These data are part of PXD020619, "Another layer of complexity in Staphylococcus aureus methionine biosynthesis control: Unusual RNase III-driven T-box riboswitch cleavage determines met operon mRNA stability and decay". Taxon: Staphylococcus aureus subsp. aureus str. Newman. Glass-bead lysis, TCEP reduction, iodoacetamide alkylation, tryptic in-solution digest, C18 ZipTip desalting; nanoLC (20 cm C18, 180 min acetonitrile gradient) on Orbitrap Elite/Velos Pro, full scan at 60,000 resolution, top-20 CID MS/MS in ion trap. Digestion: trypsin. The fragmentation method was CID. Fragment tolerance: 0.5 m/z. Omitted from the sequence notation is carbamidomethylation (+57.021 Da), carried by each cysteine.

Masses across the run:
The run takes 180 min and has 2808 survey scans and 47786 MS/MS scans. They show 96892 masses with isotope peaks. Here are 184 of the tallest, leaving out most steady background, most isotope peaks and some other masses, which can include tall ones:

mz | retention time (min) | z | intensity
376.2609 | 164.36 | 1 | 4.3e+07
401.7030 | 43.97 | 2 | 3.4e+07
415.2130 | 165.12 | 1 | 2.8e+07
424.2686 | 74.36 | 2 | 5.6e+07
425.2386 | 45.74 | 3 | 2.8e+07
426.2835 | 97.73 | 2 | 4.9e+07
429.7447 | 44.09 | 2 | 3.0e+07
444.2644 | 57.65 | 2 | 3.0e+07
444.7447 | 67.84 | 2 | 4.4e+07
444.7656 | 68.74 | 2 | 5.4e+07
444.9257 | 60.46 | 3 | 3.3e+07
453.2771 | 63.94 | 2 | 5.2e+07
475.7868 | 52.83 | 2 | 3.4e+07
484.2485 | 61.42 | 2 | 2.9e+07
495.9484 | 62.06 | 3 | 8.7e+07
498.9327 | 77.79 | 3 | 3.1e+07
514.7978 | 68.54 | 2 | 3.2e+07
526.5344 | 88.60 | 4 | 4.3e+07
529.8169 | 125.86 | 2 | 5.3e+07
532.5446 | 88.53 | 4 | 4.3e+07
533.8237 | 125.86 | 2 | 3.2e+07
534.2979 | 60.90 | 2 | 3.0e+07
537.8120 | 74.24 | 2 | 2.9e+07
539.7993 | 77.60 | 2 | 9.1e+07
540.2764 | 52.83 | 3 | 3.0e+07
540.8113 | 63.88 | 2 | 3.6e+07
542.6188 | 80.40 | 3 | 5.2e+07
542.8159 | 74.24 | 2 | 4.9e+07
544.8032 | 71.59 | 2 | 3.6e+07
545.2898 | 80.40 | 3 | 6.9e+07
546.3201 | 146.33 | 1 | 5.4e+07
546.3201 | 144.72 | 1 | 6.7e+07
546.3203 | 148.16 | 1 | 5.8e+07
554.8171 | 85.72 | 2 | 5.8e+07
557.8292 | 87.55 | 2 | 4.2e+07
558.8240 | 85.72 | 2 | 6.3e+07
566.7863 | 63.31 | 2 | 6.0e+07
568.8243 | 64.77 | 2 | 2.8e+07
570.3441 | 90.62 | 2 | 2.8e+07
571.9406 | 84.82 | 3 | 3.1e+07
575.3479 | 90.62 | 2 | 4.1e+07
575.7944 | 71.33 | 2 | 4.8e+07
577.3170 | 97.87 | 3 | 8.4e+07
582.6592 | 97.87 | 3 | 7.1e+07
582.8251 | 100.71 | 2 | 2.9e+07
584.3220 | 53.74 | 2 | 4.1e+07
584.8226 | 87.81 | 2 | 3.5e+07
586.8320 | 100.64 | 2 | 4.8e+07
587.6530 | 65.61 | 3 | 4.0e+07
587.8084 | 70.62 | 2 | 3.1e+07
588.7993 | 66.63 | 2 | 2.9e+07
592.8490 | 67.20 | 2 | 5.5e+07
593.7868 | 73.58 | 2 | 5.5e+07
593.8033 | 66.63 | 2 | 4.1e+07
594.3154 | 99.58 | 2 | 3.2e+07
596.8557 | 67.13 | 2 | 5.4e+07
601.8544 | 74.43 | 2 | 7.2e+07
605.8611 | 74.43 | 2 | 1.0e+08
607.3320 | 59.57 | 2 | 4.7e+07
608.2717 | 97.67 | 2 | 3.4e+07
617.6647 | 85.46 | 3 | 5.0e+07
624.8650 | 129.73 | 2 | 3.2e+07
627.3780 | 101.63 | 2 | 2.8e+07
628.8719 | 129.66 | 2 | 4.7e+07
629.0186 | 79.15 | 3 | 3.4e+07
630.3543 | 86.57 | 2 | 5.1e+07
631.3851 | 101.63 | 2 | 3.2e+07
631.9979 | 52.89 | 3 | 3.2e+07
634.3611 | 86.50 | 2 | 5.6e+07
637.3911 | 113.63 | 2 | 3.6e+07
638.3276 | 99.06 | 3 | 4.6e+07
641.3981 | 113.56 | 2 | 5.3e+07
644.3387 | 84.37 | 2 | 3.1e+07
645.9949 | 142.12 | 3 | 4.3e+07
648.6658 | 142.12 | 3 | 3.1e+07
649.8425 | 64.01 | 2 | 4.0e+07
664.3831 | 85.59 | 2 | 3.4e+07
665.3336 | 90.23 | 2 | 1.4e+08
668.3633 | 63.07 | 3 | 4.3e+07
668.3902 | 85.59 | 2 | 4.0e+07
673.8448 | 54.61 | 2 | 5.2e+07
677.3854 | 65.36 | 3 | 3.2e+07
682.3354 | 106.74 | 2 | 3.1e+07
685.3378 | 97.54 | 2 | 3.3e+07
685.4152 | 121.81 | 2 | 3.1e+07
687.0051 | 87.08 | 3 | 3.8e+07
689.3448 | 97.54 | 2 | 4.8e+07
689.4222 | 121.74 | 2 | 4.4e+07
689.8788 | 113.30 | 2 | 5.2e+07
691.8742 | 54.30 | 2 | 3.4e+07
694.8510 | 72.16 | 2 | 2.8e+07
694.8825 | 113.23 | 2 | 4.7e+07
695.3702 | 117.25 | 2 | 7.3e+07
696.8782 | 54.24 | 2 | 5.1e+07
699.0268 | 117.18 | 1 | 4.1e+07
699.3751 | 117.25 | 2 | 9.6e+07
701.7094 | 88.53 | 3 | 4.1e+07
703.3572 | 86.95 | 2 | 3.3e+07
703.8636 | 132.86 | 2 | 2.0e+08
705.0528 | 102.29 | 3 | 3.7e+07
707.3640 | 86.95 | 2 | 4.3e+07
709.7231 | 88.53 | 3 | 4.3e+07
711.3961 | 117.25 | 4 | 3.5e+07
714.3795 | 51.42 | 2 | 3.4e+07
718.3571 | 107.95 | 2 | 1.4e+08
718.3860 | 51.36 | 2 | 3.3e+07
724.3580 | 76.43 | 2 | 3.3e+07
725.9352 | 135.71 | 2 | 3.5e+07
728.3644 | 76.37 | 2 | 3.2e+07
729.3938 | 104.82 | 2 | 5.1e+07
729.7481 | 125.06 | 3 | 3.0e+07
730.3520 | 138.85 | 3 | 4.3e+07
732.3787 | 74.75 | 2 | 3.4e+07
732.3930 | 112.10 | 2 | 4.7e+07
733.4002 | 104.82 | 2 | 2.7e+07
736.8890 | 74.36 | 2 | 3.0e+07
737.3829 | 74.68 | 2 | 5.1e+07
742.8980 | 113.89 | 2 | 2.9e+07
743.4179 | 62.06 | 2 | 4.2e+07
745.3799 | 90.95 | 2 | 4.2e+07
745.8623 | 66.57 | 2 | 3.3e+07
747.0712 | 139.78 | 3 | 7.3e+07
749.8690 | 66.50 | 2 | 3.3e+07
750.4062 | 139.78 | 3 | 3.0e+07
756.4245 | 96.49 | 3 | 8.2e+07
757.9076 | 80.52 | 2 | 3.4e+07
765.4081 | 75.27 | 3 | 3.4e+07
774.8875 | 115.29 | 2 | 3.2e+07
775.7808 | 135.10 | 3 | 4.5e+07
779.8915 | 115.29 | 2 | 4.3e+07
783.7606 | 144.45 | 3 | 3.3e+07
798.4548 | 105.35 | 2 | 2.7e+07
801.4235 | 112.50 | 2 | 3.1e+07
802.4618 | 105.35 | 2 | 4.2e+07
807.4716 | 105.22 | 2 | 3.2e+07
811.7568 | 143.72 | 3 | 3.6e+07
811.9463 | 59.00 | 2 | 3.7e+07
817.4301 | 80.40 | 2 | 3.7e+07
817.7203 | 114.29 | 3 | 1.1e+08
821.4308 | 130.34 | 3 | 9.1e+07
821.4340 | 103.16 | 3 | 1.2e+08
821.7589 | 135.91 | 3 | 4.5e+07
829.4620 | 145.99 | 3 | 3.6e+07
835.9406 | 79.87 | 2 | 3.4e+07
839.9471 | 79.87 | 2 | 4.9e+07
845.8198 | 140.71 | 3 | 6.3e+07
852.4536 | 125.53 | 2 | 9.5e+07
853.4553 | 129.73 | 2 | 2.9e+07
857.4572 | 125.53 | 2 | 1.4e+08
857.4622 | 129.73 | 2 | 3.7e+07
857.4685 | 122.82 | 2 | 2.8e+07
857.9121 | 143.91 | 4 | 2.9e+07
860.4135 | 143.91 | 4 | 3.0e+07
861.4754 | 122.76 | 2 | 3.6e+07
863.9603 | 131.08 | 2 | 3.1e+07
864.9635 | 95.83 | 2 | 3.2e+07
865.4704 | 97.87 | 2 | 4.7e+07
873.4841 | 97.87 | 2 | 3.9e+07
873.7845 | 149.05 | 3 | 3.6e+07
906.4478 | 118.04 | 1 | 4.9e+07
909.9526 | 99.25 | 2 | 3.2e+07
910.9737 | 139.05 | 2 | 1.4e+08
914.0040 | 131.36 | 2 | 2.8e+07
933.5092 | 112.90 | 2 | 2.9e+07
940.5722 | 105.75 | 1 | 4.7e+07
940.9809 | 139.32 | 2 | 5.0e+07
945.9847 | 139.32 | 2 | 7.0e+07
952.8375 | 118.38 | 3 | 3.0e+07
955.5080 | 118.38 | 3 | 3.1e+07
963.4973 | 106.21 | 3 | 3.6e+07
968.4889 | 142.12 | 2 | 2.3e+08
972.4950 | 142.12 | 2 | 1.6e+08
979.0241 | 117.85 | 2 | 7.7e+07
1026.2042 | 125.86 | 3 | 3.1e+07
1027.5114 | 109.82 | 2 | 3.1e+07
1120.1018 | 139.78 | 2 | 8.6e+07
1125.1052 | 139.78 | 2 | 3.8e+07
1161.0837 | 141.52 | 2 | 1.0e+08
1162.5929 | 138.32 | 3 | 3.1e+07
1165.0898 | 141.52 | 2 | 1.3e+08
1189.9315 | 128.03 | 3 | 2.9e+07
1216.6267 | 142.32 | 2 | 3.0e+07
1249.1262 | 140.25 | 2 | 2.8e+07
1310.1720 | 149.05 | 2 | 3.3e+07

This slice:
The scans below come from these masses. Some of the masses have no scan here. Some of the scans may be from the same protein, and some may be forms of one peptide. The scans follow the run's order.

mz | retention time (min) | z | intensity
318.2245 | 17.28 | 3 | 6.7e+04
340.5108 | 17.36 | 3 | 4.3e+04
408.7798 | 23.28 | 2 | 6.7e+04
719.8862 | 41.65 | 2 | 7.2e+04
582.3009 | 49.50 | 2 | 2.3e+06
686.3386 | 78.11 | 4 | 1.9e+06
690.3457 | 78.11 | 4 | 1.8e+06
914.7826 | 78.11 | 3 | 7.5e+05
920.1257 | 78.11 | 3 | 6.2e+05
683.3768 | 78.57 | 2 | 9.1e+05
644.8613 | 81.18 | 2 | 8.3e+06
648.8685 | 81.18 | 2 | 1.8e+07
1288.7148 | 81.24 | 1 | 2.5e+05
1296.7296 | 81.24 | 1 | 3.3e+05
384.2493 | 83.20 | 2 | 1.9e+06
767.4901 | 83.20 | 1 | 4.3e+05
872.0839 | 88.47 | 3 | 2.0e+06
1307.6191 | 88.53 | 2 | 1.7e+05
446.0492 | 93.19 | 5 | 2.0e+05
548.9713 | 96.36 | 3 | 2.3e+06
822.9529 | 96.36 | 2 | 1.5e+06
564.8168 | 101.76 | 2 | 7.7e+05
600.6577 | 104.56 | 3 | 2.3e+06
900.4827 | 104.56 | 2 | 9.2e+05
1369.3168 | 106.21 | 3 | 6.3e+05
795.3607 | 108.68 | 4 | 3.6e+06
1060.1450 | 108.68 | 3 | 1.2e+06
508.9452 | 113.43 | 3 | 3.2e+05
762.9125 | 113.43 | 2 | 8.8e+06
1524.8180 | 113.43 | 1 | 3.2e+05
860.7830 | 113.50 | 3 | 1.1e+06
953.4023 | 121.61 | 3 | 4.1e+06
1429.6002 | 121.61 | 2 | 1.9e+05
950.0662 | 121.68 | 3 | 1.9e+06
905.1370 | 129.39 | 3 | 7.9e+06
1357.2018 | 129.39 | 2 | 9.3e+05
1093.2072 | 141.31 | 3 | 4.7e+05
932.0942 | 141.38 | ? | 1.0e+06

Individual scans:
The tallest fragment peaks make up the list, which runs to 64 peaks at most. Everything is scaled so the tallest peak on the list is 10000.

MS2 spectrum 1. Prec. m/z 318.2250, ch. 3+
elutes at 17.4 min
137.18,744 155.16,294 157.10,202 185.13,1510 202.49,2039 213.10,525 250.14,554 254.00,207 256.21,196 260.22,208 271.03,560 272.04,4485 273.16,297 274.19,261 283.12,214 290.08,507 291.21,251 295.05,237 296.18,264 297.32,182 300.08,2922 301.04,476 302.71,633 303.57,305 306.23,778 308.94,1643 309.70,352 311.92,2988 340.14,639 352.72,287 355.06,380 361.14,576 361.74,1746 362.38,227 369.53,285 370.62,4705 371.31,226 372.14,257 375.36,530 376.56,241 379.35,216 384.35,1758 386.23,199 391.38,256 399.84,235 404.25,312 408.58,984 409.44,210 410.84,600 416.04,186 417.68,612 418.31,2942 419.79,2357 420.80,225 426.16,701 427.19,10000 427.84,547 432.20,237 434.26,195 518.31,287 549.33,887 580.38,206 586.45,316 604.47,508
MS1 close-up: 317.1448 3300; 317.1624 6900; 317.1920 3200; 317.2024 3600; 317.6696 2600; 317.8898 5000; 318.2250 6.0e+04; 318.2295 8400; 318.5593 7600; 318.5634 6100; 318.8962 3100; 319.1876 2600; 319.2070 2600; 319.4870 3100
Interpretation: VLK(+8.01)AELK(+8.01)K(+8.01)
P(correct): 0.99
From: Fructose-bisphosphate aldolase class 1 (fda, A6QK93)
Annotated peaks: {"155.16": "y1", "185.13": "a2", "213.10": "b2", "361.74": "y6-H2O(2+)", "370.62": "y6(2+)", "404.25": "y3", "418.31": "y7-H2O(2+)", "427.19": "y7(2+)", "549.33": "b5", "604.47": "y5"}

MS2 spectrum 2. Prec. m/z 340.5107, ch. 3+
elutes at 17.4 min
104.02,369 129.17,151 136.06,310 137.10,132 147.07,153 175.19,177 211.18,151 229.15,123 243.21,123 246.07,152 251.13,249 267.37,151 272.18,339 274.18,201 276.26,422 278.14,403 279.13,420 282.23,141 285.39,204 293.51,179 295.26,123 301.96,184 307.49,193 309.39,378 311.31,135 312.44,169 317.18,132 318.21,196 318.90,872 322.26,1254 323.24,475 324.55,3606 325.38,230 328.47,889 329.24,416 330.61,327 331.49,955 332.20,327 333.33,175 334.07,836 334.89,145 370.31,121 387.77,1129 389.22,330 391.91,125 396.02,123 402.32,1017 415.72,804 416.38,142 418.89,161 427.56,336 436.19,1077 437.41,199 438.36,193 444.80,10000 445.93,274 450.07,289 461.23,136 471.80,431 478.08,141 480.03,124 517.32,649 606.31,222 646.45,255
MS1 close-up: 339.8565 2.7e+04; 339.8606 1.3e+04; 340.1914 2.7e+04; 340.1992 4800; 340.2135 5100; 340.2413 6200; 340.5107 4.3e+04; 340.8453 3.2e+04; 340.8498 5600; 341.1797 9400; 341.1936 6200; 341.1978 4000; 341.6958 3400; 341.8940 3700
Interpretation: MNKEQLEK
P(correct): 0.99
From: Fructose-bisphosphate aldolase class 1 (fda, A6QK93)
Annotated peaks: {"276.26": "y2", "387.77": "y6(2+)", "389.22": "y3", "436.19": "y7-H2O(2+) or y7-NH3(2+)", "444.80": "y7(2+)", "517.32": "y4", "646.45": "y5"}

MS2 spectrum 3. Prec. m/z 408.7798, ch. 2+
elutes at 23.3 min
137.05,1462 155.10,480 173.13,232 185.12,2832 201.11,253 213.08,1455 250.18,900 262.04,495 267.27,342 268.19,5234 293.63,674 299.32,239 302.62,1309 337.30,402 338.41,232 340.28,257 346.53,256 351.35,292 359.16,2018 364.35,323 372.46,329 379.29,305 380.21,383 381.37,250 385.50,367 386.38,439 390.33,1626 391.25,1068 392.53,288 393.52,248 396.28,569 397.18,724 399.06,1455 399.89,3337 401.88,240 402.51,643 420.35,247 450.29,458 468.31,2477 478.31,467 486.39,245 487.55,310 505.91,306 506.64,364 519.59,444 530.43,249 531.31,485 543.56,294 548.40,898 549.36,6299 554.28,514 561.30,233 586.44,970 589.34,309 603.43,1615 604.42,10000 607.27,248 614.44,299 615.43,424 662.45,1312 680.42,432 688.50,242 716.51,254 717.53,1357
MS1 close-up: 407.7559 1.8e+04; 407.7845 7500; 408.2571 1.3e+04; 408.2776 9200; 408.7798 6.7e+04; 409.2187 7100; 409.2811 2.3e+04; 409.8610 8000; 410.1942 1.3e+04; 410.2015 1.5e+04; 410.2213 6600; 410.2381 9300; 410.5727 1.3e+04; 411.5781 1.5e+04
Compared with scan 1, the neutral mass is about 136.11 Da lighter. Shared peaks include that scan's b2, b5 and y1. Moved by the same mass, divided by the ion's charge: scan 1's y3 to 268.19 (y2 here), y5 to 468.31 (y4 here), y6(2+) to 302.62 (y5(2+) here), y7(2+) to 359.16 (y6(2+) here).
Interpretation: VLK(+8.01)AELK(+8.01)
P(correct): 0.99
From: Fructose-bisphosphate aldolase class 1 (fda, A6QK93)
Annotated peaks: {"137.05": "y1-H2O", "155.10": "y1", "185.12": "a2", "213.08": "b2", "250.18": "y2-H2O", "268.19": "y2", "302.62": "y5(2+)", "359.16": "y6(2+)", "379.29": "y3-H2O", "380.21": "y3-NH3", "397.18": "y3", "399.89": "precursor-H2O(2+)", "420.35": "b4", "450.29": "y4-H2O", "468.31": "y4", "531.31": "b5-H2O", "549.36": "b5", "586.44": "y5-H2O", "604.42": "y5", "662.45": "b6", "717.53": "y6"}

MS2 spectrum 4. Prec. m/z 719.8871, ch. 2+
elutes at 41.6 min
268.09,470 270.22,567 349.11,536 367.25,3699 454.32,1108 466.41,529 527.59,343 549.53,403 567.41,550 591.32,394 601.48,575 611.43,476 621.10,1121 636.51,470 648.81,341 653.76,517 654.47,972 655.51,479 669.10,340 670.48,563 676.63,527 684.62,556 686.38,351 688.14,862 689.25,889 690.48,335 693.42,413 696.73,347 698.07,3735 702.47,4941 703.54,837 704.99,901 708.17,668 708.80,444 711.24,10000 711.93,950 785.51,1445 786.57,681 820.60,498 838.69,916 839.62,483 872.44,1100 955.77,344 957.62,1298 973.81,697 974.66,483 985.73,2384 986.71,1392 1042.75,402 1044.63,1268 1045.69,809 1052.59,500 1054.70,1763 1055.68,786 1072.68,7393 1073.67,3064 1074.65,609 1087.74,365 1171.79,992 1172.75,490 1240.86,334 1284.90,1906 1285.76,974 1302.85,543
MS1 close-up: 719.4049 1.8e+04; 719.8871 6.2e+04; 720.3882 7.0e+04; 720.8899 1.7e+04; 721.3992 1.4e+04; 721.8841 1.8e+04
Interpretation: TR(+10.01)VVTSPSFSPDK(+8.01)
P(correct): 0.99
From: Fructose-bisphosphate aldolase class 1 (fda, A6QK93)
Annotated peaks: {"268.09": "b2", "270.22": "y2", "367.25": "y3 or b3", "454.32": "y4", "466.41": "b4", "549.53": "b5-H2O", "567.41": "b5", "601.48": "y5", "636.51": "b6-H2O", "654.47": "b6", "655.51": "b6 13C", "670.48": "y6-H2O", "711.24": "precursor-H2O(2+)", "785.51": "y7", "786.57": "y7 13C", "820.60": "b8-H2O", "838.69": "b8", "839.62": "b8 13C", "872.44": "y8", "957.62": "a9", "985.73": "b9", "986.71": "b9 13C", "1044.63": "a10", "1054.70": "b10-H2O or y10-H2O", "1072.68": "y10", "1073.67": "y10 13C", "1171.79": "y11", "1172.75": "y11 13C", "1284.90": "b12", "1285.76": "b12 13C"}

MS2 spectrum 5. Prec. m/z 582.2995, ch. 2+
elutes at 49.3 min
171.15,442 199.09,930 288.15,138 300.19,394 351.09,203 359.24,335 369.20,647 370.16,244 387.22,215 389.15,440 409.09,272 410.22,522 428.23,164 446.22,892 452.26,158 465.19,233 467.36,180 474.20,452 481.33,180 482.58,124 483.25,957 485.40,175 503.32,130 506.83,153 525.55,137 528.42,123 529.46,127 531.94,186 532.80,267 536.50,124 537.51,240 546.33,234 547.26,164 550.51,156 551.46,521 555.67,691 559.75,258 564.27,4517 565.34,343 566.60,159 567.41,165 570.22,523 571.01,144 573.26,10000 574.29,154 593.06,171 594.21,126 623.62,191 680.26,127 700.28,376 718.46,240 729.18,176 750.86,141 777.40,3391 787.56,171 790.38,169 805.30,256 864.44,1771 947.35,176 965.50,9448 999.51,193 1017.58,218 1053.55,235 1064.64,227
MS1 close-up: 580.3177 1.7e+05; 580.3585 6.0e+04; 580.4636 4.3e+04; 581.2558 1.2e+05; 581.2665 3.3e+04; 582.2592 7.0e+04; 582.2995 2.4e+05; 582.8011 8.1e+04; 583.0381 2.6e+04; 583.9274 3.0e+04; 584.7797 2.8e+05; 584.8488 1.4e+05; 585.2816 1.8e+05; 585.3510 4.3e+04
Interpretation: VVTSPSFSPDK
P(correct): 0.99
From: Fructose-bisphosphate aldolase class 1 (fda, A6QK93)
Annotated peaks: {"171.15": "a2", "199.09": "b2", "300.19": "b3", "369.20": "b4-H2O", "387.22": "b4", "389.15": "y7(2+)", "446.22": "y4", "474.20": "y9-H2O(2+)", "483.25": "y9(2+)", "532.80": "y10(2+)", "573.26": "precursor-H2O(2+)", "700.28": "b7-H2O", "718.46": "b7", "777.40": "y7", "805.30": "b8", "864.44": "y8", "965.50": "y9", "1017.58": "b10", "1064.64": "y10"}

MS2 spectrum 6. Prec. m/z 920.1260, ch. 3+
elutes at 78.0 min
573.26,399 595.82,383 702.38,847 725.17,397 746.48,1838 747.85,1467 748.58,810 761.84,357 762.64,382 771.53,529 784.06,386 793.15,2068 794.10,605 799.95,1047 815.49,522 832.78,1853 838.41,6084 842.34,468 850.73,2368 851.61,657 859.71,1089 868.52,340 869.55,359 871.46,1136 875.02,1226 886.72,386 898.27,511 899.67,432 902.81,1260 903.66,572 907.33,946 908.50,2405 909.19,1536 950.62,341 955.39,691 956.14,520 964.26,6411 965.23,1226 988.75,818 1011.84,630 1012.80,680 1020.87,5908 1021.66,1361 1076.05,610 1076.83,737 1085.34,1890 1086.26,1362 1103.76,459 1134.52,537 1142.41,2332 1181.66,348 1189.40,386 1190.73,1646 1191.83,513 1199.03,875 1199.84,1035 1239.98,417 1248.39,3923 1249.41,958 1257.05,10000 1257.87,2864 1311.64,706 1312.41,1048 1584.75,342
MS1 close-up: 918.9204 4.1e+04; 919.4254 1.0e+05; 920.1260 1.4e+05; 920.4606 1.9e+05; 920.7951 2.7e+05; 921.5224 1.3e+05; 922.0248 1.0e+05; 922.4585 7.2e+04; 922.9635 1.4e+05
Interpretation: FVDNNEINIDHTGVSDELGGQGVGK(+8.01)K(+8.01)
P(correct): 0.99
From: Acetyltransferase, GNAT family protein (NWMN_2419, A0A0H3KAG0)
Annotated peaks: {"573.26": "b5-NH3", "702.38": "b6-NH3", "746.48": "y8", "784.06": "y16-H2O(2+)", "793.15": "y16(2+)", "799.95": "y23(3+)", "815.49": "b7-NH3", "838.41": "y24(3+)", "850.73": "y17(2+)", "859.71": "y9", "871.46": "y25(3+)", "907.33": "y18(2+)", "950.62": "b17(2+)", "964.26": "y19(2+)", "988.75": "y10", "1020.87": "y20(2+)", "1085.34": "y21(2+)", "1103.76": "y11", "1142.41": "y22(2+)", "1190.73": "y12", "1191.83": "y12 13C", "1199.03": "y23(2+)", "1257.05": "y24(2+)", "1311.64": "b11", "1584.75": "y16"}

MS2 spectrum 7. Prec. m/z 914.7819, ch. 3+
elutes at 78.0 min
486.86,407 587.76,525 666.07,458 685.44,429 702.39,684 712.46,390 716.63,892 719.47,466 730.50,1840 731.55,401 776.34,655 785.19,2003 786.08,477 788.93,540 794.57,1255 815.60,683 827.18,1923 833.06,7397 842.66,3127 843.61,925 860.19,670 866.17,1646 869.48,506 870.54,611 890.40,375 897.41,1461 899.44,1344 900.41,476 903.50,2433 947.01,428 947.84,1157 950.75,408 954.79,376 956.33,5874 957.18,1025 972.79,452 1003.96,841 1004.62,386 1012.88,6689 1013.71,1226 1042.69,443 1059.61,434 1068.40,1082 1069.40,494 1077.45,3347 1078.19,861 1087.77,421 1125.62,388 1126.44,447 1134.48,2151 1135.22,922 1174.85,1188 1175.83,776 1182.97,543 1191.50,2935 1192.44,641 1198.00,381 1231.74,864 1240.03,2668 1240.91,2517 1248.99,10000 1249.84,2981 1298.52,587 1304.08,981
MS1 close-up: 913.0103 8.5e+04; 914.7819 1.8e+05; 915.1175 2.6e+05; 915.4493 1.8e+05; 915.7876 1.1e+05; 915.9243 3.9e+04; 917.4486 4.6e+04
Compared with scan 6, this peptide measures about 16.03 Da lighter. Shared peaks include scan 6's b17(2+). Shifted by that mass, divided by the ion's charge: scan 6's y8 to 730.50, y10 to 972.79, y11 to 1087.77, y17(2+) to 842.66, y18(2+) to 899.44.
Interpretation: FVDNNEINIDHTGVSDELGGQGVGKK
P(correct): 0.99
From: Acetyltransferase, GNAT family protein (NWMN_2419, A0A0H3KAG0)
Annotated peaks: {"666.07": "y14(2+)", "702.39": "b6-NH3", "716.63": "y15(2+)", "719.47": "b6", "730.50": "y8", "731.55": "y8 13C", "785.19": "y16(2+) or b14(2+)", "815.60": "b7-NH3", "833.06": "y24(3+)", "842.66": "y17(2+)", "899.44": "y18(2+)", "950.75": "b17(2+)", "954.79": "y10-H2O", "956.33": "y19(2+)", "972.79": "y10", "1012.88": "y20(2+)", "1042.69": "b9-NH3", "1059.61": "b9", "1068.40": "y21-H2O(2+)", "1077.45": "y21(2+)", "1087.77": "y11", "1134.48": "y22(2+)", "1174.85": "y12 or b10", "1191.50": "y23(2+)", "1248.99": "y24(2+)", "1298.52": "y25(2+)"}

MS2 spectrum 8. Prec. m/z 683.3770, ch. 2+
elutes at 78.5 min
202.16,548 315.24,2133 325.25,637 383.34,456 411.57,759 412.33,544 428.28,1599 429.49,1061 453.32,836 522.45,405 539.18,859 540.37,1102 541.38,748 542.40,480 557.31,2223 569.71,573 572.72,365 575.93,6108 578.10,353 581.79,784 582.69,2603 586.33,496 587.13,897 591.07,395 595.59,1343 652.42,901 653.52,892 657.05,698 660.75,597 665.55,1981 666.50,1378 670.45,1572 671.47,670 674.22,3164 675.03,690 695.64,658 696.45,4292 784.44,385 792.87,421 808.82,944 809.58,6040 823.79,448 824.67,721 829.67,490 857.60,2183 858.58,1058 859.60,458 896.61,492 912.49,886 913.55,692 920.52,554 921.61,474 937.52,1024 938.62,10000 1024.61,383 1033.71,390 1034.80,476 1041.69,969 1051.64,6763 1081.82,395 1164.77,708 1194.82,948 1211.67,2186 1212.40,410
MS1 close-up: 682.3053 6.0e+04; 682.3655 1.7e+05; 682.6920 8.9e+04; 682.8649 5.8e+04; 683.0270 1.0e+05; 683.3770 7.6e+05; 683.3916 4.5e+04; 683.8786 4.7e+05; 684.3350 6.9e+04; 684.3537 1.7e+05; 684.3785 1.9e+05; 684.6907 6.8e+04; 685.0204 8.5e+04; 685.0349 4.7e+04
Interpretation: SNILELNEQGIK(+8.01)
P(correct): 0.99
From: Fructose-bisphosphate aldolase class 1 (fda, A6QK93)
Annotated peaks: {"202.16": "b2", "315.24": "b3", "325.25": "y3", "428.28": "b4", "453.32": "y4", "540.37": "b5-NH3", "557.31": "b5", "652.42": "b6-H2O", "670.45": "b6", "671.47": "b6 13C", "674.22": "precursor-H2O(2+)", "696.45": "y6", "784.44": "b7", "809.58": "y7", "896.61": "b8-NH3", "913.55": "b8", "920.52": "y8-H2O", "938.62": "y8", "1024.61": "b9-NH3", "1033.71": "y9-H2O", "1041.69": "b9", "1051.64": "y9", "1164.77": "y10", "1211.67": "b11"}

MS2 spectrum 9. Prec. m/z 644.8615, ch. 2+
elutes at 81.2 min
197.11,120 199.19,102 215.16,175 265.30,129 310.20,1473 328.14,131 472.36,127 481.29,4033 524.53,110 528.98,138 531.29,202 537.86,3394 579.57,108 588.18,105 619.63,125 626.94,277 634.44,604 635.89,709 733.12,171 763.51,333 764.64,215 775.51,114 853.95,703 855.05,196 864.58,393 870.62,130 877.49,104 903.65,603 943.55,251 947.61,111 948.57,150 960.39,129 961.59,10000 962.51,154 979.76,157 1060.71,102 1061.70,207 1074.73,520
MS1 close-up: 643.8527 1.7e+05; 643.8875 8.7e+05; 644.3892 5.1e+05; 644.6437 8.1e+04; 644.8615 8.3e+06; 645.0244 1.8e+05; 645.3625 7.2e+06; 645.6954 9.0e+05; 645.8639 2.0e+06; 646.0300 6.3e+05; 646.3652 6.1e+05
Interpretation: LTIPTEPNLYK
P(correct): 0.99
From: Fructose-bisphosphate aldolase class 1 (fda, A6QK93)
Annotated peaks: {"310.20": "y2", "481.29": "y8(2+)", "537.86": "y9(2+)", "634.44": "y5", "635.89": "precursor-H2O(2+)", "763.51": "y6", "864.58": "y7", "943.55": "y8-H2O", "961.59": "y8", "1074.73": "y9"}

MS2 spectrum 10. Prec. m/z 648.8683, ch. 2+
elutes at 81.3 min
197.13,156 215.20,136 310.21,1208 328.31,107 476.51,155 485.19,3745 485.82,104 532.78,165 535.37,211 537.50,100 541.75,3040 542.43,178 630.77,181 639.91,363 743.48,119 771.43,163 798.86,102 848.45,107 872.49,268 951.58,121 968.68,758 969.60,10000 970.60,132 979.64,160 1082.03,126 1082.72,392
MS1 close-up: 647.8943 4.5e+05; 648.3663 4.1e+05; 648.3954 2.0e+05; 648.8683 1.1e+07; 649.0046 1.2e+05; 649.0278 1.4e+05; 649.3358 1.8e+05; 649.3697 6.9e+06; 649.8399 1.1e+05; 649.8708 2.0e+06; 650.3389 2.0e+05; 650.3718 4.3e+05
Compared with scan 9, this peptide measures about 8.01 Da heavier. Shifted by that mass, divided by the ion's charge: that scan's y7 to 872.49, y8 to 969.60, y8(2+) to 485.19, y9 to 1082.72, y9(2+) to 541.75.
Interpretation: LTIPTEPNLYK(+8.01)
P(correct): 0.99
From: Fructose-bisphosphate aldolase class 1 (fda, A6QK93)
Annotated peaks: {"215.20": "b2", "310.21": "b3-H2O", "328.31": "b3", "485.19": "y8(2+)", "541.75": "y9(2+)", "639.91": "precursor-H2O(2+)", "872.49": "y7", "969.60": "y8", "970.60": "y8 13C", "979.64": "b9", "1082.72": "y9"}

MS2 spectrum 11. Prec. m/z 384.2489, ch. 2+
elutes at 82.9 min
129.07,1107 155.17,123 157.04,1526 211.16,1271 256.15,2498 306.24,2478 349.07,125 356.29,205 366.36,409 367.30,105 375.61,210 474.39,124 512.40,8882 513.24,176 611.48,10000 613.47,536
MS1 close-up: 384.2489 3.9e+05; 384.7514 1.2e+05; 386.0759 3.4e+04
Interpretation: GVVPFLK(+8.01)
P(correct): 0.98
From: Fructose-bisphosphate aldolase class 1 (fda, A6QK93)
Annotated peaks: {"129.07": "a2", "155.17": "y1", "157.04": "b2", "256.15": "b3", "306.24": "y5(2+)", "512.40": "y4", "513.24": "y4 13C", "611.48": "y5", "613.47": "b6"}

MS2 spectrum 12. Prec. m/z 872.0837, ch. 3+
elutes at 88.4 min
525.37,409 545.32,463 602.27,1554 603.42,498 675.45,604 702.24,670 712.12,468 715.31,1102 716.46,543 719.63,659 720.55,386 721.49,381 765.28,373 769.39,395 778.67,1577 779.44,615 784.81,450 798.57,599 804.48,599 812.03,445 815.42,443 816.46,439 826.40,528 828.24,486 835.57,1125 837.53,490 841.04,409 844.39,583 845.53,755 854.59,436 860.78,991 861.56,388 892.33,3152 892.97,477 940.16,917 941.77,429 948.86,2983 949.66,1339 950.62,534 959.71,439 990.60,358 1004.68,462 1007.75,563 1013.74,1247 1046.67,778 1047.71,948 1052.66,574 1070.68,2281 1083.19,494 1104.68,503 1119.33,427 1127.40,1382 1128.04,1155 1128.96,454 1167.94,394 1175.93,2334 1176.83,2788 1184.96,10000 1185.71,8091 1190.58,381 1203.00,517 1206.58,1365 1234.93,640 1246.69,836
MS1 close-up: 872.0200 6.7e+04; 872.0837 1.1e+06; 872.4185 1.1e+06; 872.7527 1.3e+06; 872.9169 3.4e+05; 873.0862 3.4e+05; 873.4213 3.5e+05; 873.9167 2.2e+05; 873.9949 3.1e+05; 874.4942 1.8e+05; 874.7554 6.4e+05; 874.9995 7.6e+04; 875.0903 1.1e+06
Relative to scan 7, this peptide measures about 128.09 Da lighter. Shifted by that mass, divided by the ion's charge: scan 7's y8 to 602.27 (y7 here), y10 to 844.39 (y9 here), y17(2+) to 778.67 (y16(2+) here), y19(2+) to 892.33 (y18(2+) here), y20(2+) to 948.86 (y19(2+) here).
Interpretation: FVDNNEINIDHTGVSDELGGQGVGK
P(correct): 0.99
From: Acetyltransferase, GNAT family protein (NWMN_2419, A0A0H3KAG0)
Annotated peaks: {"545.32": "y6", "602.27": "y7", "603.42": "y7 13C", "715.31": "y8", "716.46": "y8 13C", "778.67": "y16(2+)", "815.42": "b7-NH3", "844.39": "y9", "892.33": "y18(2+)", "948.86": "y19(2+)", "1046.67": "y11", "1127.40": "y22(2+)", "1128.04": "b21(2+)", "1184.96": "y23(2+)", "1185.71": "y13-NH3"}

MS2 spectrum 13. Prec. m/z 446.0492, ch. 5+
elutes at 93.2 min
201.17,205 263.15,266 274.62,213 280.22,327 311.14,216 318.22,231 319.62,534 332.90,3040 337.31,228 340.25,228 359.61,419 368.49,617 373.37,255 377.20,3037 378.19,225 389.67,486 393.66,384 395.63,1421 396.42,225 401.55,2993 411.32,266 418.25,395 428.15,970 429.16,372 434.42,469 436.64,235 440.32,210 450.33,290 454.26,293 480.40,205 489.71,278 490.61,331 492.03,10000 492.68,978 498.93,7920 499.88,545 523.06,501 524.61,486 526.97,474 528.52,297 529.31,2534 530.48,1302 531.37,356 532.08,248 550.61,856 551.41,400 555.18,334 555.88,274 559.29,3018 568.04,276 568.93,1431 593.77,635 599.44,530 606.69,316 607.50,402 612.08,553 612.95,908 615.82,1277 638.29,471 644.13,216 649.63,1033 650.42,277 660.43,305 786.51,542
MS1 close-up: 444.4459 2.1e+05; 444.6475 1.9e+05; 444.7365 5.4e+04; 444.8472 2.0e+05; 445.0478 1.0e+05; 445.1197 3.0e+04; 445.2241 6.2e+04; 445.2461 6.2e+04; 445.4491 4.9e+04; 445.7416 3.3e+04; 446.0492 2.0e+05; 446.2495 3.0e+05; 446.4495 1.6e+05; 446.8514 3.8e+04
Interpretation: LR(+10.01)ENDDLK(+8.01)DIPIHFAIYK(+8.01)
P(correct): 0.99
From: CamS sex pheromone cAM373 (camS, A0A0H3KHJ9)
Annotated peaks: {"280.22": "b2", "318.22": "y2", "377.20": "b6(2+)", "492.03": "y12(3+)", "498.93": "y8(2+)", "550.61": "b9-H2O(2+)", "559.29": "b9(2+)", "568.93": "y14(3+)", "612.95": "y10(2+)", "615.82": "b10(2+)", "638.29": "b5", "649.63": "y5", "786.51": "y6"}

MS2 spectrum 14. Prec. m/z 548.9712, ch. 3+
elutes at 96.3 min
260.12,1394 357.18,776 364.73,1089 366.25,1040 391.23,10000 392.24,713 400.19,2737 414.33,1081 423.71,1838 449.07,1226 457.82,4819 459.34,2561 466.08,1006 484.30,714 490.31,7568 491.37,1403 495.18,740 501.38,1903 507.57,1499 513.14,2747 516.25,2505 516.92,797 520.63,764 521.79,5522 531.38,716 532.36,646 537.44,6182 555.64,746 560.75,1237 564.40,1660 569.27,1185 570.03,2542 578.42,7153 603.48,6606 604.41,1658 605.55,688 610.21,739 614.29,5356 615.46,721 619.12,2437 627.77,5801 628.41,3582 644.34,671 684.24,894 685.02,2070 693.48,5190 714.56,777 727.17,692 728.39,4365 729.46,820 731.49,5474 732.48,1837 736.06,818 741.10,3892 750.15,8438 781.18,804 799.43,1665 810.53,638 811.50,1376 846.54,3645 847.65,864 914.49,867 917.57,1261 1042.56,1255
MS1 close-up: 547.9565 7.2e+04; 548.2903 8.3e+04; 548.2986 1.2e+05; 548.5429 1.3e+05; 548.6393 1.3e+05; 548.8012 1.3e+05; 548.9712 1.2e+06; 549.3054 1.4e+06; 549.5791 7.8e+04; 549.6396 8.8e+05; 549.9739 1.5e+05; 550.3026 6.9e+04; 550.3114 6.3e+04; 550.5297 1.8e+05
Interpretation: KGLDSLNADQLVMLK
P(correct): 0.99
From: Fructose-bisphosphate aldolase class 1 (fda, A6QK93)
Annotated peaks: {"260.12": "y2", "364.73": "b7(2+)", "366.25": "y6(2+)", "391.23": "y3", "392.24": "y3 13C", "400.19": "b8(2+)", "414.33": "b4", "423.71": "y7(2+)", "457.82": "b9(2+)", "459.34": "y8(2+)", "484.30": "b5-NH3", "490.31": "y4", "491.37": "y4 13C", "501.38": "b5", "516.25": "y9(2+)", "521.79": "b10(2+)", "578.42": "b11(2+)", "603.48": "y5", "604.41": "y5 13C", "614.29": "b6", "615.46": "b6 13C", "627.77": "b12(2+)", "693.48": "b13(2+)", "728.39": "b7", "729.46": "b7 13C", "731.49": "y6", "732.48": "y6 13C", "741.10": "b14-H2O(2+)", "750.15": "b14(2+)", "799.43": "b8", "846.54": "y7", "847.65": "y7 13C", "914.49": "b9", "917.57": "y8", "1042.56": "b10"}

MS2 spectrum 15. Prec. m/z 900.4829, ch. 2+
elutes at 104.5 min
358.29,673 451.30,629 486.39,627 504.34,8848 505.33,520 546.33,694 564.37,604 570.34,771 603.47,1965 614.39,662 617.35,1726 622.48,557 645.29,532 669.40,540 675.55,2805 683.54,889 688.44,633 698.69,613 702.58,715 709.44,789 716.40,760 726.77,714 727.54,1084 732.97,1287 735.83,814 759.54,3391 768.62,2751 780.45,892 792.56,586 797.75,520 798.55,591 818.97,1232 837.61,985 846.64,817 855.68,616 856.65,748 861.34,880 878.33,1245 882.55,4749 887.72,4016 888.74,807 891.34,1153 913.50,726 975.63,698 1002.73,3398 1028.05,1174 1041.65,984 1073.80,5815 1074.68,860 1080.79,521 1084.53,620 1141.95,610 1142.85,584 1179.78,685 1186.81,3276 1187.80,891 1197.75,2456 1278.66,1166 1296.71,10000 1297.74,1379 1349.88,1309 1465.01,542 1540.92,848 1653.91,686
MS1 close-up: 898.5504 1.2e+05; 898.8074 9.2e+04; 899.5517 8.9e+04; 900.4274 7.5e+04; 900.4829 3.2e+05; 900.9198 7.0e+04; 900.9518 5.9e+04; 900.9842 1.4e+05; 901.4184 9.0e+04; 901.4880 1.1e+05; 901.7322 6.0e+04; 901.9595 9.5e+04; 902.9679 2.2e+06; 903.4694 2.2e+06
Interpretation: YTADYLADKGVVPFLK
P(correct): 0.99
From: Fructose-bisphosphate aldolase class 1 (fda, A6QK93)
Annotated peaks: {"451.30": "b4", "486.39": "y4-H2O", "504.34": "y4", "505.33": "y4 13C", "603.47": "y5", "614.39": "b5", "675.55": "y12(2+)", "702.58": "y6", "709.44": "b6-H2O", "727.54": "b6", "732.97": "y13(2+)", "759.54": "y7", "768.62": "y14(2+)", "780.45": "b7-H2O", "798.55": "b7", "887.72": "y8", "888.74": "y8 13C", "891.34": "precursor-H2O(2+)", "913.50": "b8", "1002.73": "y9", "1041.65": "b9", "1073.80": "y10", "1074.68": "y10 13C", "1179.78": "b11-H2O", "1186.81": "y11", "1187.80": "y11 13C", "1197.75": "b11", "1278.66": "b12-H2O", "1296.71": "b12", "1297.74": "b12 13C", "1349.88": "y12", "1465.01": "y13", "1540.92": "b14", "1653.91": "b15"}

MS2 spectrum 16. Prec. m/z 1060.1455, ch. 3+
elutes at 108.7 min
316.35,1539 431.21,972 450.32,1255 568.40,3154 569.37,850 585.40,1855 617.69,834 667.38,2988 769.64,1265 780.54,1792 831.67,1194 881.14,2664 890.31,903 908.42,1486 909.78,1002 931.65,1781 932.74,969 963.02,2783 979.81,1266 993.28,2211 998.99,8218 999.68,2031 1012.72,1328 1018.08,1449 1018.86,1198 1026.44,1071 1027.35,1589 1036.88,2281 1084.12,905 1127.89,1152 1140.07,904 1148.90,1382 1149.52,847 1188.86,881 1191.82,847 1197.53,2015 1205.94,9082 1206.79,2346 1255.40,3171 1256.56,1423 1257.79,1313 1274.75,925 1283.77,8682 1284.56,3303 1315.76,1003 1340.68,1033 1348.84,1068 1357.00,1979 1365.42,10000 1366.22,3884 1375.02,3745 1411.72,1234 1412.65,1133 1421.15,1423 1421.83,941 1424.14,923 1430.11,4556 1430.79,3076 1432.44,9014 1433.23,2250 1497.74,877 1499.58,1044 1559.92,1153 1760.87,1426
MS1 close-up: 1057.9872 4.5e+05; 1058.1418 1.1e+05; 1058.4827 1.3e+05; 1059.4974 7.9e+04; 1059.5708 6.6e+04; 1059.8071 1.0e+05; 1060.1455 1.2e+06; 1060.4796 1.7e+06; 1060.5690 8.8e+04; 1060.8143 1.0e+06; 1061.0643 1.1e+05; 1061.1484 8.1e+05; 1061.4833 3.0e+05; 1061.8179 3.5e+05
Interpretation: ALK(+8.01)EYGVNEDQYSNEDEMFQLVHDMR(+10.01)
P(correct): 0.99
From: Fructose-bisphosphate aldolase class 1 (fda, A6QK93)
Annotated peaks: {"316.35": "y2", "431.21": "y3", "450.32": "b4", "568.40": "y4", "569.37": "y4 13C", "667.38": "y5", "769.64": "b7", "780.54": "y6", "881.14": "y14(2+)", "998.99": "y24(3+) or b25(3+)", "1012.72": "b9", "1026.44": "y16(2+)", "1036.88": "y25(3+)", "1084.12": "y17(2+)", "1148.90": "y18(2+)", "1205.94": "y19(2+)", "1255.40": "y20(2+)", "1274.75": "y21-H2O(2+)", "1283.77": "y21(2+)", "1315.76": "y10", "1365.42": "y22(2+)", "1375.02": "b23(2+)", "1430.79": "y11", "1432.44": "b24(2+)", "1497.74": "y24(2+) or b25(2+)", "1559.92": "y12", "1760.87": "y14"}

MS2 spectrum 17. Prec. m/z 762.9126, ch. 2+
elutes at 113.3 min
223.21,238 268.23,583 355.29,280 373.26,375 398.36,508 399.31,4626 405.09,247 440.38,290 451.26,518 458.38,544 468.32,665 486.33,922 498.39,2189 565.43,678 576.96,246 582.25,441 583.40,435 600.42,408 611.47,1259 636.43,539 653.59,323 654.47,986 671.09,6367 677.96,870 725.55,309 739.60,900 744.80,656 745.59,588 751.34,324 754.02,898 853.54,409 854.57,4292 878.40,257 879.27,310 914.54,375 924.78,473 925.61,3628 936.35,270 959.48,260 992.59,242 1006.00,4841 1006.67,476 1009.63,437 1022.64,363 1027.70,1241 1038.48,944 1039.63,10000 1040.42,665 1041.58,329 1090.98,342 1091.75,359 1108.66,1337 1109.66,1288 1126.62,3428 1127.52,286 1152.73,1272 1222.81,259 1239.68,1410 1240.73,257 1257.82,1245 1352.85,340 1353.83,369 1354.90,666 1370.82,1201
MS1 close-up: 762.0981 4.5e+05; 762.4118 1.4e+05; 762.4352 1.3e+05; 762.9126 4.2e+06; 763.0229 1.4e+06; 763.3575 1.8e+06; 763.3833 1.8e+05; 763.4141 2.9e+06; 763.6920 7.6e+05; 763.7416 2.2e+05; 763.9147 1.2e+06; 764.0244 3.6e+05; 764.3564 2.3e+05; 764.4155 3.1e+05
Interpretation: GLDSLNADQLVMLK(+8.01)
P(correct): 0.99
From: Fructose-bisphosphate aldolase class 1 (fda, A6QK93)
Annotated peaks: {"355.29": "b4-H2O", "373.26": "b4", "399.31": "y3", "458.38": "a5", "468.32": "b5-H2O", "486.33": "b5", "498.39": "y4", "576.96": "y10(2+)", "600.42": "b6", "611.47": "y5", "654.47": "b7-NH3", "677.96": "y12(2+)", "739.60": "y6", "754.02": "precursor-H2O(2+)", "854.57": "y7", "914.54": "b9", "925.61": "y8", "1009.63": "b10-H2O", "1022.64": "y9-NH3", "1027.70": "b10", "1039.63": "y9", "1108.66": "b11-H2O", "1126.62": "b11", "1127.52": "b11 13C", "1152.73": "y10", "1222.81": "y11-NH3", "1239.68": "y11 or b12-H2O", "1257.82": "b12", "1352.85": "b13-H2O", "1353.83": "b13-NH3", "1354.90": "y12", "1370.82": "b13"}

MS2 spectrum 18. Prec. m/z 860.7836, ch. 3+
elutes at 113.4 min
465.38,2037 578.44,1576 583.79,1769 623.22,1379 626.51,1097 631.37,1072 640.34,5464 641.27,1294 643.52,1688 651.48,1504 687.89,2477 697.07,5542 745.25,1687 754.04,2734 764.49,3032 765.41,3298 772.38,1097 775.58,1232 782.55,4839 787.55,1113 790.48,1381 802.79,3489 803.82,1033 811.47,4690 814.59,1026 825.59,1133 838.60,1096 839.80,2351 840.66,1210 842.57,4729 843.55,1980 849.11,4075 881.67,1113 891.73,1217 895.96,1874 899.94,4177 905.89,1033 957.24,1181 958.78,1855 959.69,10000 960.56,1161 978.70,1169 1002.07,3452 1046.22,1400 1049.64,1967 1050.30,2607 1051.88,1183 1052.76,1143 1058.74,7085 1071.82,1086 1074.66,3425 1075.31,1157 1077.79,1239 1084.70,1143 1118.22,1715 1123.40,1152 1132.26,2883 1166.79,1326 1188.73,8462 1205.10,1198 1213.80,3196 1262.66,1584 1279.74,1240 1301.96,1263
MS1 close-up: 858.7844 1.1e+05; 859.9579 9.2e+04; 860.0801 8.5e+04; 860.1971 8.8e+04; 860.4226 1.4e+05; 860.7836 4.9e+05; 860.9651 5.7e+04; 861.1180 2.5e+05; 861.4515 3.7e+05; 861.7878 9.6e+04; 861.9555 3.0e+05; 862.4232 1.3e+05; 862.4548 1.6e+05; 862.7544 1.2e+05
Interpretation: QQFHIQPETGLLNDPNGLIFYK(+8.01)
P(correct): 0.90
From: Sucrose-6-phosphate hydrolase (scrB, A0A0H3K9M9)
Annotated peaks: {"465.38": "y3", "578.44": "y4", "640.34": "b11(2+)", "651.48": "y11(2+)", "697.07": "b12(2+)", "754.04": "b13(2+)", "764.49": "b6-H2O", "782.55": "b6", "811.47": "b14(2+)", "899.94": "y16(2+)", "959.69": "y8", "960.56": "y8 13C", "1002.07": "b18(2+)", "1049.64": "b19-H2O(2+)", "1058.74": "b19(2+)", "1074.66": "y9", "1132.26": "b20(2+)", "1166.79": "b10", "1188.73": "y10", "1213.80": "b21(2+)", "1279.74": "b11"}

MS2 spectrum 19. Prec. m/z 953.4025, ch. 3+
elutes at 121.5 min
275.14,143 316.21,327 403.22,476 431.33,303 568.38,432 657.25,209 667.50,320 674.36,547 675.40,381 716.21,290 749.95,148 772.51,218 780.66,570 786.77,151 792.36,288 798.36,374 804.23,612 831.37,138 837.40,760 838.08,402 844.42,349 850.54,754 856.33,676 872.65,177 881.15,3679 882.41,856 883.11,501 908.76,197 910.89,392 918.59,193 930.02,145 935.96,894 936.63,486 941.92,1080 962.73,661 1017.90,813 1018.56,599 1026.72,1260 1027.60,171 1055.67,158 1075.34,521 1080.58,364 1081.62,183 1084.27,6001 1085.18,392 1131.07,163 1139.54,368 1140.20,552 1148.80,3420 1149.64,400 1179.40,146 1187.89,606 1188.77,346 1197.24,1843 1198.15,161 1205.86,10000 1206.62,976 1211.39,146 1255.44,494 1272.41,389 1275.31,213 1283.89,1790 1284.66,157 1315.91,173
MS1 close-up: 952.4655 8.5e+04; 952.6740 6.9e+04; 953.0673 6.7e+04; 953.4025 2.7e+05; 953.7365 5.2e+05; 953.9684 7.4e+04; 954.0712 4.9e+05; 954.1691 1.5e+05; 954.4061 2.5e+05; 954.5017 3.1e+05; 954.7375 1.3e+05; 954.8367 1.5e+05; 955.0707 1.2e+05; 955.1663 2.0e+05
Against scan 16, this peptide measures about 320.23 Da lighter. Recurring here: that scan's y4, y5, y14(2+), y16(2+), y17(2+), y18(2+), y19(2+) and y21(2+).
Interpretation: EYGVNEDQYSNEDEMFQLVHDMR(+10.01)
P(correct): 0.99
From: Fructose-bisphosphate aldolase class 1 (fda, A6QK93)
Annotated peaks: {"316.21": "y2", "568.38": "y4", "667.50": "y5", "674.36": "b6-H2O", "881.15": "y14(2+)", "962.73": "y15(2+)", "1017.90": "y16-NH3(2+) or y16-H2O(2+)", "1026.72": "y16(2+)", "1080.58": "b9-H2O", "1081.62": "b9-H2O 13C", "1084.27": "y17(2+)", "1148.80": "y18(2+)", "1205.86": "y19(2+)", "1283.89": "y21(2+)"}

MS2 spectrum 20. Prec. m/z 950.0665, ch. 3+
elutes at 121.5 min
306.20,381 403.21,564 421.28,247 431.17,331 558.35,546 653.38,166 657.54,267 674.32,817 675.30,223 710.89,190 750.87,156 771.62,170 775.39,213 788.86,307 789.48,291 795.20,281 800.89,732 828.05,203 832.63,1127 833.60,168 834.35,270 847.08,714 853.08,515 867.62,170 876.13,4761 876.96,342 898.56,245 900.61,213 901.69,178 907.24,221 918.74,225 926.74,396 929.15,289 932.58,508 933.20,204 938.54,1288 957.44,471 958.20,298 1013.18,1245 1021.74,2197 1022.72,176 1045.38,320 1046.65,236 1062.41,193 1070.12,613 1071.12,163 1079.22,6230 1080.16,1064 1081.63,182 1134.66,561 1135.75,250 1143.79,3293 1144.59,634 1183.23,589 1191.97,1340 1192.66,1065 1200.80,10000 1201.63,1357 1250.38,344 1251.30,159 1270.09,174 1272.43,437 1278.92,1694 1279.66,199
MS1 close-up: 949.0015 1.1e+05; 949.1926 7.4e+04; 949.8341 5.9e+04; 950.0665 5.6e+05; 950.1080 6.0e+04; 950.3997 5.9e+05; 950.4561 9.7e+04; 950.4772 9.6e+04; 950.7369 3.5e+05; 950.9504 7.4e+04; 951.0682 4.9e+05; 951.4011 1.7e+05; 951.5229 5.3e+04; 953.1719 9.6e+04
Relative to scan 19, the neutral mass is about 10.01 Da lighter. Shifted by that mass, divided by the ion's charge: that scan's y2 to 306.20, y4 to 558.35, y14(2+) to 876.13, y15(2+) to 957.44, y16(2+) to 1021.74.
Interpretation: EYGVNEDQYSNEDEMFQLVHDMR
P(correct): 0.99
From: Fructose-bisphosphate aldolase class 1 (fda, A6QK93)
Annotated peaks: {"306.20": "y2", "403.21": "y3-H2O", "421.28": "y3", "431.17": "b4-H2O", "558.35": "y4", "674.32": "b6-H2O", "775.39": "y12(2+)", "832.63": "y13(2+)", "876.13": "y14(2+)", "898.56": "y7", "957.44": "y15(2+)", "1021.74": "y16(2+)", "1045.38": "y8", "1079.22": "y17(2+)", "1143.79": "y18(2+)", "1191.97": "y19-NH3(2+) or y19-H2O(2+)", "1200.80": "y19(2+)", "1278.92": "y21(2+)"}

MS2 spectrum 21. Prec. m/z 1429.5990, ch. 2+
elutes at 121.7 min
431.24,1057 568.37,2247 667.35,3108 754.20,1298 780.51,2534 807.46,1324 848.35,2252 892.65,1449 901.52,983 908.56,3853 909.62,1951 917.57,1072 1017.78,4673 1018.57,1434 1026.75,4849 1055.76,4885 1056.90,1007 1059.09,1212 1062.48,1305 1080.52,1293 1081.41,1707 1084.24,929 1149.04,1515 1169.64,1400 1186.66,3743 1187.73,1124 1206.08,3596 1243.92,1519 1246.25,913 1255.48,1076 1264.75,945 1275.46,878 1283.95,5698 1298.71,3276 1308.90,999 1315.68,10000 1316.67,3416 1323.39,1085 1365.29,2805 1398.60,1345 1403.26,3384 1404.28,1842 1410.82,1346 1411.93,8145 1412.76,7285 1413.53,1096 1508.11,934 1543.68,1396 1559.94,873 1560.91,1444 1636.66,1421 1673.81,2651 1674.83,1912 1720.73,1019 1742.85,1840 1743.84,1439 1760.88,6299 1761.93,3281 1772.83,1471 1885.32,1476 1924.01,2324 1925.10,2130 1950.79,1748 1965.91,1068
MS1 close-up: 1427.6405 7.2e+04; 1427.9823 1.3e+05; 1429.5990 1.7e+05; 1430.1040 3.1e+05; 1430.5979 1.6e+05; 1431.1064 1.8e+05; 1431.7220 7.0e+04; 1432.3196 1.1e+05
The same neutral mass as scan 19, at another charge and at about the same time. The peaks in common include scan 19's y4, y5, y16(2+), y17(2+) and y21(2+).
Interpretation: EYGVNEDQYSNEDEMFQLVHDMR(+10.01)
P(correct): 0.99
From: Fructose-bisphosphate aldolase class 1 (fda, A6QK93)
Annotated peaks: {"431.24": "y3 or b4-H2O", "568.37": "y4", "667.35": "y5", "780.51": "y6", "807.46": "b7", "908.56": "y7", "909.62": "y7 13C", "917.57": "b8-H2O", "1026.75": "y16(2+)", "1055.76": "y8", "1056.90": "y8 13C", "1080.52": "b9-H2O", "1081.41": "b9-NH3", "1084.24": "y17(2+)", "1169.64": "y9-NH3", "1186.66": "y9", "1187.73": "y9 13C", "1246.25": "y20-H2O(2+)", "1283.95": "y21(2+)", "1298.71": "y10-NH3", "1315.68": "y10", "1316.67": "y10 13C", "1365.29": "y22(2+)", "1543.68": "b13", "1673.81": "y13", "1674.83": "y13 13C", "1742.85": "y14-H2O", "1760.88": "y14", "1761.93": "y14 13C", "1924.01": "y15", "1925.10": "y15 13C", "1950.79": "b16"}

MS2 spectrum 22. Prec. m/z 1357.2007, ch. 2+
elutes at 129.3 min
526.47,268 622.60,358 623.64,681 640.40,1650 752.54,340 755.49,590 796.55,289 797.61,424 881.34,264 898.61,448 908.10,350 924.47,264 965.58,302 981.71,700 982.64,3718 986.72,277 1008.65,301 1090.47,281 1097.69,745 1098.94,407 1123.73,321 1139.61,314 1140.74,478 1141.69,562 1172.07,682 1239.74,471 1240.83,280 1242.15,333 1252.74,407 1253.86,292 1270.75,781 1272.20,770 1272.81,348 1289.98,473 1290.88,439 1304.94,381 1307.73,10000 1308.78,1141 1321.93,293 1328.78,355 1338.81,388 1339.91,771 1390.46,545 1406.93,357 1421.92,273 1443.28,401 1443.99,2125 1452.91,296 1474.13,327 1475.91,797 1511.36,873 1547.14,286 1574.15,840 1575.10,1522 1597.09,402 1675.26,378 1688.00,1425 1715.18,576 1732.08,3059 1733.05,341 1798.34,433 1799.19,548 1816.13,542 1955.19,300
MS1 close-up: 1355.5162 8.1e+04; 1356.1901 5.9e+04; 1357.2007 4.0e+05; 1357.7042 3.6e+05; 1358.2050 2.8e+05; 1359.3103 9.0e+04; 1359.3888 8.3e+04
Interpretation: GLAEEQNGVQLMK(+8.01)PIDNLDNLLDR(+10.01)
P(correct): 0.99
From: Fructose-bisphosphate aldolase class 1 (fda, A6QK93)
Annotated peaks: {"526.47": "y4", "622.60": "y5-H2O", "640.40": "y5", "755.49": "y6", "898.61": "b9", "965.58": "y8-NH3", "982.64": "y8", "986.72": "y17(2+)", "1008.65": "b10-H2O", "1097.69": "y9", "1139.61": "b11", "1252.74": "b12-H2O", "1270.75": "b12", "1307.73": "y11", "1308.78": "y11 13C", "1328.78": "y23(2+)", "1406.93": "b13", "1443.99": "y12", "1475.91": "a14", "1575.10": "y13", "1688.00": "y14", "1732.08": "b16", "1733.05": "b16 13C", "1799.19": "y15-NH3", "1816.13": "y15", "1955.19": "y17-NH3"}

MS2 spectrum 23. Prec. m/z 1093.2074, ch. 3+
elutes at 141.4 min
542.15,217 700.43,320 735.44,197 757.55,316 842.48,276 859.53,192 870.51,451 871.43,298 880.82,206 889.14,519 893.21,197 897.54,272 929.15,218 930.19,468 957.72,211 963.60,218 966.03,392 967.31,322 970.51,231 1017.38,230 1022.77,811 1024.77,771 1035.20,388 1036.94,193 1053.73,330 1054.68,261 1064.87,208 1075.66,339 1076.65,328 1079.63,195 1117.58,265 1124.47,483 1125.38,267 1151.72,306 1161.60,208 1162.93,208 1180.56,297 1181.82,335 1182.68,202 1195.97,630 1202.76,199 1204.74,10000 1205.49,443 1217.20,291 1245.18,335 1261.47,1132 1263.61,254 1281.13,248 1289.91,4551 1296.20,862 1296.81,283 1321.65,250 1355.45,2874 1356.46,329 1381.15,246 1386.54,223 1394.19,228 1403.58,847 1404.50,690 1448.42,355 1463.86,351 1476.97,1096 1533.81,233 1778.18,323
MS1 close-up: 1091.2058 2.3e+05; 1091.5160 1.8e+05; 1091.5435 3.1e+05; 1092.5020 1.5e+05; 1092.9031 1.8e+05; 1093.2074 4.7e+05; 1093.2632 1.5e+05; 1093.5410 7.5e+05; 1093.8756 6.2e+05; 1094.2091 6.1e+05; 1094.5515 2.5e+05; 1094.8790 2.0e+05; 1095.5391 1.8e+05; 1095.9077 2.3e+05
Interpretation: VLIGWMGLPEIEYPTDNEGWAHCLTIPR(+10.01)
P(correct): 0.90
From: Sucrose-6-phosphate hydrolase (scrB, A0A0H3K9M9)
Annotated peaks: {"700.43": "b6", "757.55": "b7", "870.51": "b8", "871.43": "b8 13C", "889.14": "y15(2+)", "970.51": "y16(2+)", "1022.77": "y26(3+)", "1035.20": "y17(2+)", "1204.74": "y20(2+)", "1261.47": "y21(2+)", "1289.91": "y22(2+)", "1355.45": "y23(2+)", "1448.42": "y24(2+)", "1463.86": "y12", "1476.97": "y25(2+)"}

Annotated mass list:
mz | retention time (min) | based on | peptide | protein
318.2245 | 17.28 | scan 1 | VLK(+8.01)AELK(+8.01)K(+8.01) | fda
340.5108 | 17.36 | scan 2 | MNKEQLEK | fda
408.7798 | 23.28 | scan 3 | VLK(+8.01)AELK(+8.01) | fda
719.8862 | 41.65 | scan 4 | TR(+10.01)VVTSPSFSPDK(+8.01) | fda
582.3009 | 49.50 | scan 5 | VVTSPSFSPDK | fda
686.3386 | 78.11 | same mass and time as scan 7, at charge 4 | FVDNNEINIDHTGVSDELGGQGVGKK | Acetyltransferase, GNAT family protein (A0A0H3KAG0)
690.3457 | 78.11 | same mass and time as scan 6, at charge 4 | FVDNNEINIDHTGVSDELGGQGVGK(+8.01)K(+8.01) | Acetyltransferase, GNAT family protein (A0A0H3KAG0)
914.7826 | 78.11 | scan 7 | FVDNNEINIDHTGVSDELGGQGVGKK | Acetyltransferase, GNAT family protein (A0A0H3KAG0)
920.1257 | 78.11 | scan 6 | FVDNNEINIDHTGVSDELGGQGVGK(+8.01)K(+8.01) | Acetyltransferase, GNAT family protein (A0A0H3KAG0)
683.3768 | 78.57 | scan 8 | SNILELNEQGIK(+8.01) | fda
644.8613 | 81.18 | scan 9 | LTIPTEPNLYK | fda
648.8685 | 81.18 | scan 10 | LTIPTEPNLYK(+8.01) | fda
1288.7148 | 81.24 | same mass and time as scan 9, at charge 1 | LTIPTEPNLYK | fda
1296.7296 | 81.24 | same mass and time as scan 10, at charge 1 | LTIPTEPNLYK(+8.01) | fda
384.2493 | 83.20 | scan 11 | GVVPFLK(+8.01) | fda
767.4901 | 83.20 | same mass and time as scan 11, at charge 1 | GVVPFLK(+8.01) | fda
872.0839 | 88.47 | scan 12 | FVDNNEINIDHTGVSDELGGQGVGK | Acetyltransferase, GNAT family protein (A0A0H3KAG0)
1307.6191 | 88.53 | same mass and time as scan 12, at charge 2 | FVDNNEINIDHTGVSDELGGQGVGK | Acetyltransferase, GNAT family protein (A0A0H3KAG0)
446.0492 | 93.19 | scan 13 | LR(+10.01)ENDDLK(+8.01)DIPIHFAIYK(+8.01) | camS
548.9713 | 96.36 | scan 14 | KGLDSLNADQLVMLK | fda
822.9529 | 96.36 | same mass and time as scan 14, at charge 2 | KGLDSLNADQLVMLK | fda
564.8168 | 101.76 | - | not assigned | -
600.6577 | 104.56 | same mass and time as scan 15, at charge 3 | YTADYLADKGVVPFLK | fda
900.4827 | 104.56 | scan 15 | YTADYLADKGVVPFLK | fda
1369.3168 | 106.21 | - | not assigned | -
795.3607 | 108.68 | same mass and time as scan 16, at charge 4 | ALK(+8.01)EYGVNEDQYSNEDEMFQLVHDMR(+10.01) | fda
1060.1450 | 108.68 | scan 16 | ALK(+8.01)EYGVNEDQYSNEDEMFQLVHDMR(+10.01) | fda
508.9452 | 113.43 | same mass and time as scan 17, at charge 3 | GLDSLNADQLVMLK(+8.01) | fda
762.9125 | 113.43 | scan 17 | GLDSLNADQLVMLK(+8.01) | fda
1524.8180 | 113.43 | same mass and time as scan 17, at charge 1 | GLDSLNADQLVMLK(+8.01) | fda
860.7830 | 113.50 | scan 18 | QQFHIQPETGLLNDPNGLIFYK(+8.01) | scrB
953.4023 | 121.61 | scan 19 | EYGVNEDQYSNEDEMFQLVHDMR(+10.01) | fda
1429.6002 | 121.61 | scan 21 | EYGVNEDQYSNEDEMFQLVHDMR(+10.01) | fda
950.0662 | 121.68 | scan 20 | EYGVNEDQYSNEDEMFQLVHDMR | fda
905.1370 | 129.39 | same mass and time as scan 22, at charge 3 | GLAEEQNGVQLMK(+8.01)PIDNLDNLLDR(+10.01) | fda
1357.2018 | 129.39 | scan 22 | GLAEEQNGVQLMK(+8.01)PIDNLDNLLDR(+10.01) | fda
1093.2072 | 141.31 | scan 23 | VLIGWMGLPEIEYPTDNEGWAHCLTIPR(+10.01) | scrB
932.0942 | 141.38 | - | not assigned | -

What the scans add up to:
- Scans 1, 2, 3, 4, 5, 8, 9, 10, 11, 14, 15, 16, 17, 19, 20, 21 and 22: 14 peptides of Fructose-bisphosphate aldolase class 1 (fda, A6QK93). These scans cover residues 1-8, 29-67, 86-101, 105-128, 141-152 and 191-223 of its 296 residues.
- Scans 6, 7 and 12: 2 peptides of Acetyltransferase, GNAT family protein (NWMN_2419, A0A0H3KAG0). These scans cover residues 33-58 of its 97 residues.
- Scans 18 and 23: 2 peptides of Sucrose-6-phosphate hydrolase (scrB, A0A0H3K9M9). These scans cover residues 35-56 and 298-325 of its 494 residues.